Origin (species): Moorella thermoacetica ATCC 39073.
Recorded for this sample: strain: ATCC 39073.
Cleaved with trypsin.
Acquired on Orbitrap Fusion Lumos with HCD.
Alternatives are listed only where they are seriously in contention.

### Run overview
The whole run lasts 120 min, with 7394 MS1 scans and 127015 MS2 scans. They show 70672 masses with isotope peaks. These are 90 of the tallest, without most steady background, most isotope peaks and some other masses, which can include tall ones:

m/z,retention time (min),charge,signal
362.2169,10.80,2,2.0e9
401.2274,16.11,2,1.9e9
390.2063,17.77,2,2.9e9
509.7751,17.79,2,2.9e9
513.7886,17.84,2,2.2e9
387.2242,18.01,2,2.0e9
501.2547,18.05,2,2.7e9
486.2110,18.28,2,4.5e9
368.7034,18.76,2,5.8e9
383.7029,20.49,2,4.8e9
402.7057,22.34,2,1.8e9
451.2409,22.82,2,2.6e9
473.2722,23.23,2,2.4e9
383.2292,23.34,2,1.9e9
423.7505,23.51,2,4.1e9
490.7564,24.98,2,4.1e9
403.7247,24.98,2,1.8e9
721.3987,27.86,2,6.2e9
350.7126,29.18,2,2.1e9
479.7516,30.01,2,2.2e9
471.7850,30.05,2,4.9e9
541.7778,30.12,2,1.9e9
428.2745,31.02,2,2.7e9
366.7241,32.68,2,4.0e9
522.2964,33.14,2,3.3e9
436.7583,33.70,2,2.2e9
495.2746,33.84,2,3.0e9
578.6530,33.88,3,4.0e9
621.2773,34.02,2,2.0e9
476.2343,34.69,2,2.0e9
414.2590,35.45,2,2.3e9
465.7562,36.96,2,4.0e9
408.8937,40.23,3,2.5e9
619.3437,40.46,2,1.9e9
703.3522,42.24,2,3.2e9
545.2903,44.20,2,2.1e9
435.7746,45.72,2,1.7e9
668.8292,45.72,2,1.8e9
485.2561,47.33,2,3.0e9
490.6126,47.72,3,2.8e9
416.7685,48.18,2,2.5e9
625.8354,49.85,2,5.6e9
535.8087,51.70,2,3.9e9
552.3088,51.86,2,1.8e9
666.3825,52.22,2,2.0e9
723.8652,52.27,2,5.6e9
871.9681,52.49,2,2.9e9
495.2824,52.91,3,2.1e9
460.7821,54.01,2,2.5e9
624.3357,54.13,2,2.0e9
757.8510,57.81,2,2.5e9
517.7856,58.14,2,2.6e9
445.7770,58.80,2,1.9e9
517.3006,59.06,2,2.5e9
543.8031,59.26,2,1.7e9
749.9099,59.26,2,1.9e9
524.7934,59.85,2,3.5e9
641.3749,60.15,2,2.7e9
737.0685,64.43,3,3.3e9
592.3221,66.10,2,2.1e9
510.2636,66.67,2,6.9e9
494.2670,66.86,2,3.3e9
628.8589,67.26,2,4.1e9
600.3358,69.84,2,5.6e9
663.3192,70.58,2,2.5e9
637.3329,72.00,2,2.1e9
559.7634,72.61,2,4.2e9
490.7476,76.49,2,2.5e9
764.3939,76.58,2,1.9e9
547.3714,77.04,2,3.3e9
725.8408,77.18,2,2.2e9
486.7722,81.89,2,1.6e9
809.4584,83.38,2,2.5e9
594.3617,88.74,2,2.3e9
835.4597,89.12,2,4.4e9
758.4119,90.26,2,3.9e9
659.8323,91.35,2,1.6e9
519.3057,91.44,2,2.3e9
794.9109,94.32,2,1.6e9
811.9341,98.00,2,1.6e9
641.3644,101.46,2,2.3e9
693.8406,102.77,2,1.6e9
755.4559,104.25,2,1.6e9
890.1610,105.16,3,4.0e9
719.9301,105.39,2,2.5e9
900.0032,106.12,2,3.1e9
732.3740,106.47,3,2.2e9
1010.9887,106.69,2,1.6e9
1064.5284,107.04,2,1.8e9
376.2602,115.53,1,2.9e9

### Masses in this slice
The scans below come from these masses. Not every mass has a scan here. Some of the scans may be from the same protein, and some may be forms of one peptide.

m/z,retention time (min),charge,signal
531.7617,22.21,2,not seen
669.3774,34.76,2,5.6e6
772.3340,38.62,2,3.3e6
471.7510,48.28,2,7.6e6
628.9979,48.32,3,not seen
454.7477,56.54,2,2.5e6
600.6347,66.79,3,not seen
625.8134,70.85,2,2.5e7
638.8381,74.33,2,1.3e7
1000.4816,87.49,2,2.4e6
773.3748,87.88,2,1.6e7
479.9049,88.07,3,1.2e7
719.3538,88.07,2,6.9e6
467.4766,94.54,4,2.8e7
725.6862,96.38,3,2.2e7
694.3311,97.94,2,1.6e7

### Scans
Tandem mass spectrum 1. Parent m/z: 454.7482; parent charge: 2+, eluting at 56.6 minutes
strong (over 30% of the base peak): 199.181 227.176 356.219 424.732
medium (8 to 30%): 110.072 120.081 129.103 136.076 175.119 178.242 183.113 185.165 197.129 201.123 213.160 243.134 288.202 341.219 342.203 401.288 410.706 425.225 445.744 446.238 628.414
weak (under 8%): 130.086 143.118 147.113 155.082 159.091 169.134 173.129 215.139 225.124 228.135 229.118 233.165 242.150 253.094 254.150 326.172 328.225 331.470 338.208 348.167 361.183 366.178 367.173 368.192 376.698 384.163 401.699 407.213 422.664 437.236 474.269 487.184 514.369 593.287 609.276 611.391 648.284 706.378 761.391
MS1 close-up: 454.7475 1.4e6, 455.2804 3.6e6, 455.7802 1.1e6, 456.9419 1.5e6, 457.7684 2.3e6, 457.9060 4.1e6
Ion assignments: no assignments
Interpretation: none found

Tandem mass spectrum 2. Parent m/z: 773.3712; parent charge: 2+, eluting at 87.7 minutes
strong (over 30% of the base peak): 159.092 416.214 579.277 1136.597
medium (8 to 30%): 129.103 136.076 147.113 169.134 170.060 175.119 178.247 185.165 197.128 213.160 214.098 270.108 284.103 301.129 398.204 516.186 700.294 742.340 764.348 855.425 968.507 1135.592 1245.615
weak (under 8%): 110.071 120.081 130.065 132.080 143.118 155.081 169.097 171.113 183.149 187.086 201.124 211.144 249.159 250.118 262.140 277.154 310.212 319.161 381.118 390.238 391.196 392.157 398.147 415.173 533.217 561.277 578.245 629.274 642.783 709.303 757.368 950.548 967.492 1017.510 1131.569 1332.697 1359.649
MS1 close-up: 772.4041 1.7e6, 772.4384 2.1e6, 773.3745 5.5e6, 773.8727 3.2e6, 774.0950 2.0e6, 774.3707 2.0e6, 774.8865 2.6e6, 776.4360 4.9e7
Ion assignments:
y1	147.113
y2	262.140
y3	319.161
y4	416.214
y5	579.277
y6	742.340
y7	855.425
y8	968.507
y9	1131.569
y10	1245.615
y11	1359.649
b2	301.129
b3	415.173
y1-18	129.103
y4-18	398.204
b2-17	284.103
b3-17	398.147
int(PG)	155.081
int(YL-28)	249.159
int(PGD)	270.108
int(YL)	277.154
int(YLL)	390.238
int(NYL)	391.196
int(NNY)	392.157
imm(Y)	136.076
imm(W)	159.092
Interpretation: WNNYLLYYPGDK (0.99)
Source protein: Beta-mannanase-like protein (Moth_2139, Q2RGK8)

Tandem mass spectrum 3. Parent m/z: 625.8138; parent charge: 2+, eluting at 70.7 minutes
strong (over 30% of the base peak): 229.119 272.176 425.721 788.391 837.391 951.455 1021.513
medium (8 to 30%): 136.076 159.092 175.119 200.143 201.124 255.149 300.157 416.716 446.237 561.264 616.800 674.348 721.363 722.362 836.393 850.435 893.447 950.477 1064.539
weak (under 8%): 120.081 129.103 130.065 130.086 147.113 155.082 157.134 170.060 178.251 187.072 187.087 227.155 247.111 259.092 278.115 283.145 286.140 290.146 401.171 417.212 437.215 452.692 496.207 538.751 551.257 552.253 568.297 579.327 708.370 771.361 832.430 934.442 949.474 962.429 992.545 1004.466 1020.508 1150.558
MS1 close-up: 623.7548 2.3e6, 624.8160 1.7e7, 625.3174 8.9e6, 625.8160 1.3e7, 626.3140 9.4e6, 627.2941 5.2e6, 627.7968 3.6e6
Ion assignments:
y1	175.119
y2	272.176
y4	446.237
y5	561.264
y6	674.348
y7	788.391
y8	951.455
y9	1064.539
y2-17	255.149
y7-17	771.361
b8-17	962.429
int(LD-28)	201.124
int(LD)	229.119
int(YN)	278.115
imm(Y)	136.076
imm(W)	159.092
Interpretation: WLYNLDSSPR (0.99)
Source protein: Beta-mannanase-like protein (Moth_2139, Q2RGK8)

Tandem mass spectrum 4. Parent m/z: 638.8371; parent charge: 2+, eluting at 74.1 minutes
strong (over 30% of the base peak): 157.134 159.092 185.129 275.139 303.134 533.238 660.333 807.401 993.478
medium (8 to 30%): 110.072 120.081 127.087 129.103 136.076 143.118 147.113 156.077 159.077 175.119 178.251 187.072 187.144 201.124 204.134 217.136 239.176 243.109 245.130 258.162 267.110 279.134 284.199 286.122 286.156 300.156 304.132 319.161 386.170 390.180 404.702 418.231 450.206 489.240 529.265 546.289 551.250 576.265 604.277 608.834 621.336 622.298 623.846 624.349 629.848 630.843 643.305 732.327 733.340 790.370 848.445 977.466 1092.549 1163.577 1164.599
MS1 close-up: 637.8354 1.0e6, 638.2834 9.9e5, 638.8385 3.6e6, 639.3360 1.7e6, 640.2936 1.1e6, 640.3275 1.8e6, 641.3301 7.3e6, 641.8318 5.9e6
Ion assignments:
y1	147.113
y2	204.134
y3	319.161
y4	418.231
y5	546.289
y6	660.333
y7	807.401
y8	993.478
y9	1092.549
y10	1163.577
b2	185.129
b3	284.199
y1-18	129.103
y5-17	529.265
y6-17	643.305
y7-17	790.370
a2	157.134
int(NQ)	243.109
int(VW-28)	258.162
int(VW)	286.156
int(FNQ)	390.180
imm(F)	120.081
imm(W)	159.092
Interpretation: IAVWFNQVDGK (0.99)
Source protein: Beta-mannanase-like protein (Moth_2139, Q2RGK8)

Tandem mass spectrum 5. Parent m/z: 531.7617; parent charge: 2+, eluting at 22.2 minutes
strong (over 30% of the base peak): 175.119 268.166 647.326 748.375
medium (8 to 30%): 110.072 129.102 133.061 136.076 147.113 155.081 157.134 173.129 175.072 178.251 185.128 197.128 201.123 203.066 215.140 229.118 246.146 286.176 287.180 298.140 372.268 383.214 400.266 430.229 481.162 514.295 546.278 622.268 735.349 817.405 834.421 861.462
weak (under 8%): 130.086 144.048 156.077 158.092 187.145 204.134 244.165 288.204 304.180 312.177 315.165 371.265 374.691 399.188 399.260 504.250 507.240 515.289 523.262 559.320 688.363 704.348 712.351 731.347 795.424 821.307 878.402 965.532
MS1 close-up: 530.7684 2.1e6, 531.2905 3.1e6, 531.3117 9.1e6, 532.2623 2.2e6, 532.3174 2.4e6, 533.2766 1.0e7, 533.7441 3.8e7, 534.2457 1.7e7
Ion assignments: no assignments
Interpretation: unknown

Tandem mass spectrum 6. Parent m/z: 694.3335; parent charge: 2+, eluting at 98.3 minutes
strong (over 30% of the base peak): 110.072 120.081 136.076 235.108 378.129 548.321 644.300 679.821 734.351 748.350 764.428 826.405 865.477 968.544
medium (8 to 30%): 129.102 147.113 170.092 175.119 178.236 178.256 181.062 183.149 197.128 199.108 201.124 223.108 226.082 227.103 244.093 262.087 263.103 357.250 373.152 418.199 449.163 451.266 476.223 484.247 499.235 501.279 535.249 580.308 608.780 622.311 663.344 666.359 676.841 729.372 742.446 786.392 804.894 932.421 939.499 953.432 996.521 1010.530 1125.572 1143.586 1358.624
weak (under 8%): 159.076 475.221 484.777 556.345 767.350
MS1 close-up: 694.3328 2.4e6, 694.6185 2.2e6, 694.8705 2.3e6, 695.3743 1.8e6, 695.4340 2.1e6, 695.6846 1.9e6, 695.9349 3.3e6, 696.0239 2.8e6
Ion assignments:
y1	175.119
y3	451.266
y4	548.321
y5	663.344
y6	826.405
y7	939.499
y8	1010.530
y9	1125.572
b2	263.103
b3	378.129
b4	449.163
a2	235.108
imm(F)	120.081
imm(Y)	136.076
Interpretation: DFDAIYDPLYR (0.99)
Source protein: Beta-mannanase-like protein (Moth_2139, Q2RGK8)
Further peaks fit a co-eluting peptide: DFRPDAVMHFAAHIVVPESVAQPLK, 4+, precursor 694.37. Ions: y1 147.113, y3 357.250, y5 556.345, y7 742.446, y9 968.544, b12 1358.624

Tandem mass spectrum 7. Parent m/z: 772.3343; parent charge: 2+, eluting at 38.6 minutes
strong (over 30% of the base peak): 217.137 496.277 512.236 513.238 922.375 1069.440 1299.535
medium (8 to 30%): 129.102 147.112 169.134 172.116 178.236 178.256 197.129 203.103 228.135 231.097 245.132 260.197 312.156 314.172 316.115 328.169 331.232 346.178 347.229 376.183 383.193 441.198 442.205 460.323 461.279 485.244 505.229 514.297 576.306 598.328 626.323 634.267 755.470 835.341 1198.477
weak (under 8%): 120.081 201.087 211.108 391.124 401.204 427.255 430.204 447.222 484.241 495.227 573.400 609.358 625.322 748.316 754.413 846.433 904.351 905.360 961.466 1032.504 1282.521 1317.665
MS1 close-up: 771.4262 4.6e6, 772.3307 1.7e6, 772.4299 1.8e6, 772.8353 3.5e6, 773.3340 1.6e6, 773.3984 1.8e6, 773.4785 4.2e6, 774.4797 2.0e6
Ion assignments:
y1	147.112
y4	376.183
y5	505.229
y6	634.267
y7	748.316
y8	835.341
y9	922.375
y10	1069.440
y11	1198.477
y12	1299.535
b2	245.132
b3	346.178
b12	1282.521
y1-18	129.102
y9-18	904.351
y9-17	905.360
b3-18	328.169
a2	217.137
int(EEG)	316.115
imm(F)	120.081
Interpretation: MITEFSSNEEGGDK (0.99)
Source protein: Beta-mannanase-like protein (Moth_2139, Q2RGK8)

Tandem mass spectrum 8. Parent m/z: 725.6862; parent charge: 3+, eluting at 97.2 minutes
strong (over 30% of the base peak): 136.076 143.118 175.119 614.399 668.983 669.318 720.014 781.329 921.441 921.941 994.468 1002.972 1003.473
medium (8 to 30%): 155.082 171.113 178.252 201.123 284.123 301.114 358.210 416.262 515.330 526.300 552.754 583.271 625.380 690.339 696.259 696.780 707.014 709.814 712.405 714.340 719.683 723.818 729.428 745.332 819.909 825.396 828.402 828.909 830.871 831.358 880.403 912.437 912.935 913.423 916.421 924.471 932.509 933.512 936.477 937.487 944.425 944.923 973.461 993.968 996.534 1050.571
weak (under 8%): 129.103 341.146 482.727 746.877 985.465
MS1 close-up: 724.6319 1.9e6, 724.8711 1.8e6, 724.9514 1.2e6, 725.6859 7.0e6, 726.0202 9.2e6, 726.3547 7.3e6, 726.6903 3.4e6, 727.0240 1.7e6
Ion assignments: no assignments
Interpretation: no reliable match

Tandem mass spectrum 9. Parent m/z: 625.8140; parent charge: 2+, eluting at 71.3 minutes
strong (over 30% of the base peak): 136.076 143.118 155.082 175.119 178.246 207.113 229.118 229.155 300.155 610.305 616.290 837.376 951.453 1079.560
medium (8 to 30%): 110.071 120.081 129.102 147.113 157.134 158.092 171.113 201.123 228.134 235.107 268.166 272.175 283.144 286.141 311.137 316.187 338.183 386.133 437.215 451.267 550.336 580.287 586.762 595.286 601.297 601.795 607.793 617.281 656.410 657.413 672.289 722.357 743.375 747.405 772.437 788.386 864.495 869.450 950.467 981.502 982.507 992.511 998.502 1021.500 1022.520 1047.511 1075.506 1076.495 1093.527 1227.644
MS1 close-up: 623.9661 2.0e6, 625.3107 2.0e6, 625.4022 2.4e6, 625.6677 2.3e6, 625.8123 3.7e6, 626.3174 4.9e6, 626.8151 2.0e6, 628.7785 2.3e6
The same precursor as scan 3. Shared peaks include that scan's y1, y2, y7 and y8.
Ion assignments:
y1	175.119
y2	272.175
y7	788.386
y8	951.453
b9	1076.495
y1-17	158.092
y9-17	1047.511
imm(Y)	136.076
Interpretation: WLYNLDSSPR (0.90)
Source protein: Beta-mannanase-like protein (Moth_2139, Q2RGK8)

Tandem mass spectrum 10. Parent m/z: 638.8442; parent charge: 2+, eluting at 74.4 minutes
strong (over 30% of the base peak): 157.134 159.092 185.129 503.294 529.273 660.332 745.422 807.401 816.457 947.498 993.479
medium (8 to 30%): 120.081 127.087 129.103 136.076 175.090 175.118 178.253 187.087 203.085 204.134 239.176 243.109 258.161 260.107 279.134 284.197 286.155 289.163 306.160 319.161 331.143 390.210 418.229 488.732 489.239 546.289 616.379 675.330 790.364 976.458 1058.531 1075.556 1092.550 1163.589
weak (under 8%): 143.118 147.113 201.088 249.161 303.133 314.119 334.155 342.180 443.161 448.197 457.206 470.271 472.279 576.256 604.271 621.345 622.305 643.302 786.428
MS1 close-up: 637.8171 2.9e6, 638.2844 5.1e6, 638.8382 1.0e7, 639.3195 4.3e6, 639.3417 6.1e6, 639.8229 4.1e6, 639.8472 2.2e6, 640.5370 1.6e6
Same precursor as scan 4 and at about the same time. The peaks in common include that scan's y3, y4, y5, y6, y7, y8, y9 and y10.
Ion assignments:
y1	147.113
y2	204.134
y3	319.161
y4	418.229
y5	546.289
y6	660.332
y7	807.401
y8	993.479
y9	1092.550
y10	1163.589
b2	185.129
b3	284.197
y1-18	129.103
y6-17	643.302
y8-17	976.458
y8-17^2+	488.732
a2	157.134
int(NQ)	243.109
int(VW-28)	258.161
int(VW)	286.155
int(WF-28)	306.160
int(WF)	334.155
int(NQV)	342.180
int(WFN)	448.197
int(NQVD)	457.206
int(WFNQ)	576.256
imm(F)	120.081
imm(W)	159.092
Interpretation: IAVWFNQVDGK (0.90)
Source protein: Beta-mannanase-like protein (Moth_2139, Q2RGK8)
Further peaks fit a co-eluting peptide: AMQMAEILTGGR, 2+, precursor 639.32. Ions: y1 175.118, b2 203.085, y3 289.163, b3 331.143, y4 390.210, y5 503.294, y6 616.379, y7 745.422, y8 816.457, y9 947.498, y10 1075.556

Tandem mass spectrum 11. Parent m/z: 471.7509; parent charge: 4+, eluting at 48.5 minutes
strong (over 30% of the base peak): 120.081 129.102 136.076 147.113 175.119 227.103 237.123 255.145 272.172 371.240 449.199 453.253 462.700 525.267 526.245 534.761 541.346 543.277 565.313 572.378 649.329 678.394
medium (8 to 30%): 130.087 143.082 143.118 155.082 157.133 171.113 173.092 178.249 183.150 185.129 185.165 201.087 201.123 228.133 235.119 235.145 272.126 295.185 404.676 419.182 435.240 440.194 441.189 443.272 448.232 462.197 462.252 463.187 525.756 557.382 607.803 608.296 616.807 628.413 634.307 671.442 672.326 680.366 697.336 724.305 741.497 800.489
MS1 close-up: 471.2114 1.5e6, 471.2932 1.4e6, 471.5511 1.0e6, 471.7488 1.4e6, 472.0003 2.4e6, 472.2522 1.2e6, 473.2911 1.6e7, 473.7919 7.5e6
Ion assignments:
y1	175.119
y2	272.172
y3	371.240
y5	541.346
b5	543.277
b9^2+	534.761
b10^2+	608.296
b11^2+	672.326
y2-17	255.145
b5-18	525.267
b9-18^2+	525.756
int(PHYQ)	526.245
imm(F)	120.081
imm(Y)	136.076
Interpretation: EGLKDPHYQFQAVVPR (0.90)
Source protein: Beta-mannanase-like protein (Moth_2139, Q2RGK8)

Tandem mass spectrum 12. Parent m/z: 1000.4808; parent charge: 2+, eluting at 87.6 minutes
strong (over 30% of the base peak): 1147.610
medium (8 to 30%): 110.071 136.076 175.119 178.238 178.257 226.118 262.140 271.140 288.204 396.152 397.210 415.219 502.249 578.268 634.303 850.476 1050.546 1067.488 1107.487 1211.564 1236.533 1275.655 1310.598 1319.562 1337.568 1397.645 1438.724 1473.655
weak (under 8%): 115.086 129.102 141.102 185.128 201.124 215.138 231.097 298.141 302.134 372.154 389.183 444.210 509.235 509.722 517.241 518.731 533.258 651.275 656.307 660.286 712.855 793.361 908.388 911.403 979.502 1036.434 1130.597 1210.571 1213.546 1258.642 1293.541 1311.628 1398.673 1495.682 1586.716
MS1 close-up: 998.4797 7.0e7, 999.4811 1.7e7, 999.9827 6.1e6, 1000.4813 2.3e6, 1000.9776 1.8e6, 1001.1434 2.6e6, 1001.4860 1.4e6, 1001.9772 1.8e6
Ion assignments: no assignments
Interpretation: not identified

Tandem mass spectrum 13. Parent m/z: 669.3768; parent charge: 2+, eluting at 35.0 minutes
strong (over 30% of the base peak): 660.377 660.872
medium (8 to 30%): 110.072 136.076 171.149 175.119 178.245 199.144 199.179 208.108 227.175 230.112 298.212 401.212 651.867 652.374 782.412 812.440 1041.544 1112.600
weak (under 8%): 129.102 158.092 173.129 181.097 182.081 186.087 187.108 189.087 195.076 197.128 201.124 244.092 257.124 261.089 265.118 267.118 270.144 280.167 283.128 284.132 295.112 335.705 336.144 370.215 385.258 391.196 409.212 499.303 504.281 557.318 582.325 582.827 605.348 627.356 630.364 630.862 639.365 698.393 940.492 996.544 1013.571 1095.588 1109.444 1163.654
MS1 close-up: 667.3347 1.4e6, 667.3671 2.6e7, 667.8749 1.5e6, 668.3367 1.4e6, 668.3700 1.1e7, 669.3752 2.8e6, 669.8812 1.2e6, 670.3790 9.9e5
Ion assignments: no assignments
Interpretation: unknown

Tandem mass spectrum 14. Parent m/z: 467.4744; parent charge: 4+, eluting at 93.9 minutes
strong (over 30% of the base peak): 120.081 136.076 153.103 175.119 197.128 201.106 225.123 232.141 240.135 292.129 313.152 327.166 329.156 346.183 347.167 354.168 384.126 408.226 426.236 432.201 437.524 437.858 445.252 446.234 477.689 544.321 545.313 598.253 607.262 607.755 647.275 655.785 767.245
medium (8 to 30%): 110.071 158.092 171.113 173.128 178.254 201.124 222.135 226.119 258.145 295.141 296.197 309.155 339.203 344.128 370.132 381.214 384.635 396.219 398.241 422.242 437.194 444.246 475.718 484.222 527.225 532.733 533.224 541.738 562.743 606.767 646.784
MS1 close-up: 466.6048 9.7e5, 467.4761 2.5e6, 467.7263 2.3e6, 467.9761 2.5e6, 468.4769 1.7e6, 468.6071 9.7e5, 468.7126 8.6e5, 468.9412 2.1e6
Ion assignments: no assignments
Interpretation: not identified

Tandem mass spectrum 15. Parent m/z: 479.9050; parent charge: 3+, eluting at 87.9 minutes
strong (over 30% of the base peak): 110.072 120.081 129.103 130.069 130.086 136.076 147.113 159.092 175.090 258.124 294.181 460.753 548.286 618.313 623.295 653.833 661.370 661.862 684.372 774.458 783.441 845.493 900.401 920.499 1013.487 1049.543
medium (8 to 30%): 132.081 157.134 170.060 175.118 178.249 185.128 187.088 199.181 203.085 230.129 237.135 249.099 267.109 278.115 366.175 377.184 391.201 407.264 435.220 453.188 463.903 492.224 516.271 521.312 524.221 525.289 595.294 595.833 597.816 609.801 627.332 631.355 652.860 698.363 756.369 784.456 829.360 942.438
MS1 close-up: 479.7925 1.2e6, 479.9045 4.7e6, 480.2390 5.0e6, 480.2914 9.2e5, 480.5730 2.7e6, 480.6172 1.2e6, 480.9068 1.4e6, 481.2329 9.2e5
Ion assignments:
y1	147.113
y2	294.181
y3	407.264
y4	521.312
y5	684.372
y6	783.441
y7	920.499
y7^2+	460.753
y8	1049.543
y9^2+	618.313
y10^2+	653.833
b2	203.085
y1-18	129.103
y1-17	130.086
y8-18^2+	516.271
y9-17^2+	609.801
a2	175.090
int(AW-28)	230.129
int(HV)	237.135
int(EH-18)	249.099
int(AW)	258.124
int(EH)	267.109
int(YN)	278.115
int(EHV)	366.175
int(VYN)	377.184
int(YNL)	391.201
int(WEH)	453.188
imm(H)	110.072
imm(F)	120.081
imm(Y)	136.076
imm(W)	159.092
Interpretation: MAWEHVYNLFK (0.99)
Source protein: Beta-mannanase-like protein (Moth_2139, Q2RGK8)
Further peaks fit a co-eluting peptide: IALLEMIR, 2+, precursor 479.79. Ions: y1 175.118, b2 185.128, y4 548.286, y5 661.370, y6 774.458, y7 845.493

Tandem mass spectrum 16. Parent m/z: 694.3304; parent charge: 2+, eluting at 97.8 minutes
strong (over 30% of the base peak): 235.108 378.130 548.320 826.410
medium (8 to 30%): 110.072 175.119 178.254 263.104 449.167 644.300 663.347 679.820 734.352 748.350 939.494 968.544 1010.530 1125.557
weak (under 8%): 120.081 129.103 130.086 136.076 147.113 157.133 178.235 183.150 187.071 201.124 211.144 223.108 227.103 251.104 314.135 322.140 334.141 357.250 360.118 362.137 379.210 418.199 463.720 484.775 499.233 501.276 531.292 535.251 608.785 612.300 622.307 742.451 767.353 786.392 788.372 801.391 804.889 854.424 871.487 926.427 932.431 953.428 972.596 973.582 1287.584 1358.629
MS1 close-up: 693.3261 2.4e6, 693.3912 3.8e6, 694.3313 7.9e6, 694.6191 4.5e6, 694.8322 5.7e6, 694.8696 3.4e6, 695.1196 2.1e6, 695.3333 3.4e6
Same precursor as scan 6. The peaks in common include scan 6's b4, y1, y4, y5, y6, y7, y8 and y9.
Ion assignments:
y1	175.119
y4	548.320
y5	663.347
y6	826.410
y7	939.494
y8	1010.530
y9	1125.557
b2	263.104
b3	378.130
b4	449.167
y4-17	531.292
b3-18	360.118
a2	235.108
int(PL-28)	183.150
int(DA)	187.071
int(PL)	211.144
int(FDA)	334.141
imm(F)	120.081
imm(Y)	136.076
Interpretation: DFDAIYDPLYR (0.99)
Source protein: Beta-mannanase-like protein (Moth_2139, Q2RGK8)
Further peaks fit a co-eluting peptide: DFRPDAVMHFAAHIVVPESVAQPLK, 4+, precursor 694.37. Ions: y1 147.113, y3 357.250, y7 742.451, b7 801.391, y8 871.487, b8 932.431, y9 968.544, b12 1358.629

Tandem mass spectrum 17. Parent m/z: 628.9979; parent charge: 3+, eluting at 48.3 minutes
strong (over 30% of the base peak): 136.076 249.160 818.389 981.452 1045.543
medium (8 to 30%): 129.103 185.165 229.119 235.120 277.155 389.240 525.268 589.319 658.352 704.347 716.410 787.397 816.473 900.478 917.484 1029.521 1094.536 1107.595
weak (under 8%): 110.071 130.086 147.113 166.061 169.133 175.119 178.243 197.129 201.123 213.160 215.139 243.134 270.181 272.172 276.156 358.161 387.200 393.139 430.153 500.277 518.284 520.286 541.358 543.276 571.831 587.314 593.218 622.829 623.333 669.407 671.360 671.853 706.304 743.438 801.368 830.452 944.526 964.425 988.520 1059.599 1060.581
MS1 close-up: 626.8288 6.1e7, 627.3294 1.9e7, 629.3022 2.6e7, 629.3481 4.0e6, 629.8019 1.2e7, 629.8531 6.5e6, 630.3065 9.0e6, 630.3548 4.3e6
Ion assignments:
y1	175.119
y2	272.172
y6	669.407
y7	816.473
y8	944.526
y9	1107.595
y10^2+	622.829
y11^2+	671.360
b5	543.276
b5-18	525.268
int(AVV)	270.181
int(PHYQFQ)	801.368
imm(H)	110.071
imm(Y)	136.076
y10^2+ 13C	623.333
Interpretation: EGLKDPHYQFQAVVPR with an M+1 precursor (0.95)
Source protein: Beta-mannanase-like protein (Moth_2139, Q2RGK8)

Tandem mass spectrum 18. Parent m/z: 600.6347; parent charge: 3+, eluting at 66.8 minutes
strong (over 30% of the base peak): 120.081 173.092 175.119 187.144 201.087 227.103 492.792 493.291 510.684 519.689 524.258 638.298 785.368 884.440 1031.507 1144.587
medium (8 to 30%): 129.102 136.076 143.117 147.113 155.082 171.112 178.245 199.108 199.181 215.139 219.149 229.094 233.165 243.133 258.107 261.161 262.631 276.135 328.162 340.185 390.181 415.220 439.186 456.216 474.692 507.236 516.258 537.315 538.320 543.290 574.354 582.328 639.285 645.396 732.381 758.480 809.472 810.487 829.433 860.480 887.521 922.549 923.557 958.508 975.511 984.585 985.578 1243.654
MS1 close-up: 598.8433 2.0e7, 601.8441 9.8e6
Ion assignments:
y1	175.119
y4	524.258
y4^2+	262.631
y5	638.298
y6	785.368
y7	884.440
y8	1031.507
y8^2+	516.258
y9	1144.587
y10	1243.654
b2	201.087
b3	258.107
y4-17	507.236
a2	173.092
int(NN)	229.094
int(IF-28)	233.165
int(IF)	261.161
int(NNV)	328.162
imm(F)	120.081
Interpretation: AEGANNVIFVFNPHDR (0.99)
Source protein: Beta-mannanase-like protein (Moth_2139, Q2RGK8)

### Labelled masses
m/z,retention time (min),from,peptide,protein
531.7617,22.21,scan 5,unknown,-
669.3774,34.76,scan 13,unknown,-
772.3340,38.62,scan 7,MITEFSSNEEGGDK,Beta-mannanase-like protein (Q2RGK8)
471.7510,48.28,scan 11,EGLKDPHYQFQAVVPR,Beta-mannanase-like protein (Q2RGK8)
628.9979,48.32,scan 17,EGLKDPHYQFQAVVPR with an M+1 precursor,Beta-mannanase-like protein (Q2RGK8)
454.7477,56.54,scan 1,unknown,-
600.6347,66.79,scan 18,AEGANNVIFVFNPHDR,Beta-mannanase-like protein (Q2RGK8)
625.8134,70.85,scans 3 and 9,WLYNLDSSPR,Beta-mannanase-like protein (Q2RGK8)
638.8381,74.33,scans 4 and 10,IAVWFNQVDGK,Beta-mannanase-like protein (Q2RGK8)
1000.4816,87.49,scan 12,unknown,-
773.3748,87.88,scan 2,WNNYLLYYPGDK,Beta-mannanase-like protein (Q2RGK8)
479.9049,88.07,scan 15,MAWEHVYNLFK,Beta-mannanase-like protein (Q2RGK8)
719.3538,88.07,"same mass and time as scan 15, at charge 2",MAWEHVYNLFK,Beta-mannanase-like protein (Q2RGK8)
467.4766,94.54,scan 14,unknown,-
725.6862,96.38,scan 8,unknown,-
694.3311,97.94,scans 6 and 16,DFDAIYDPLYR,Beta-mannanase-like protein (Q2RGK8)

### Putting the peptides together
- Scans 2, 3, 4, 6, 7, 9, 10, 11, 15, 16, 17 and 18: 8 peptides of Beta-mannanase-like protein (Moth_2139, Q2RGK8). These scans cover residues 355-381, 388-399, 422-432, 444-457, 477-497 and 504-519 of its 519 residues.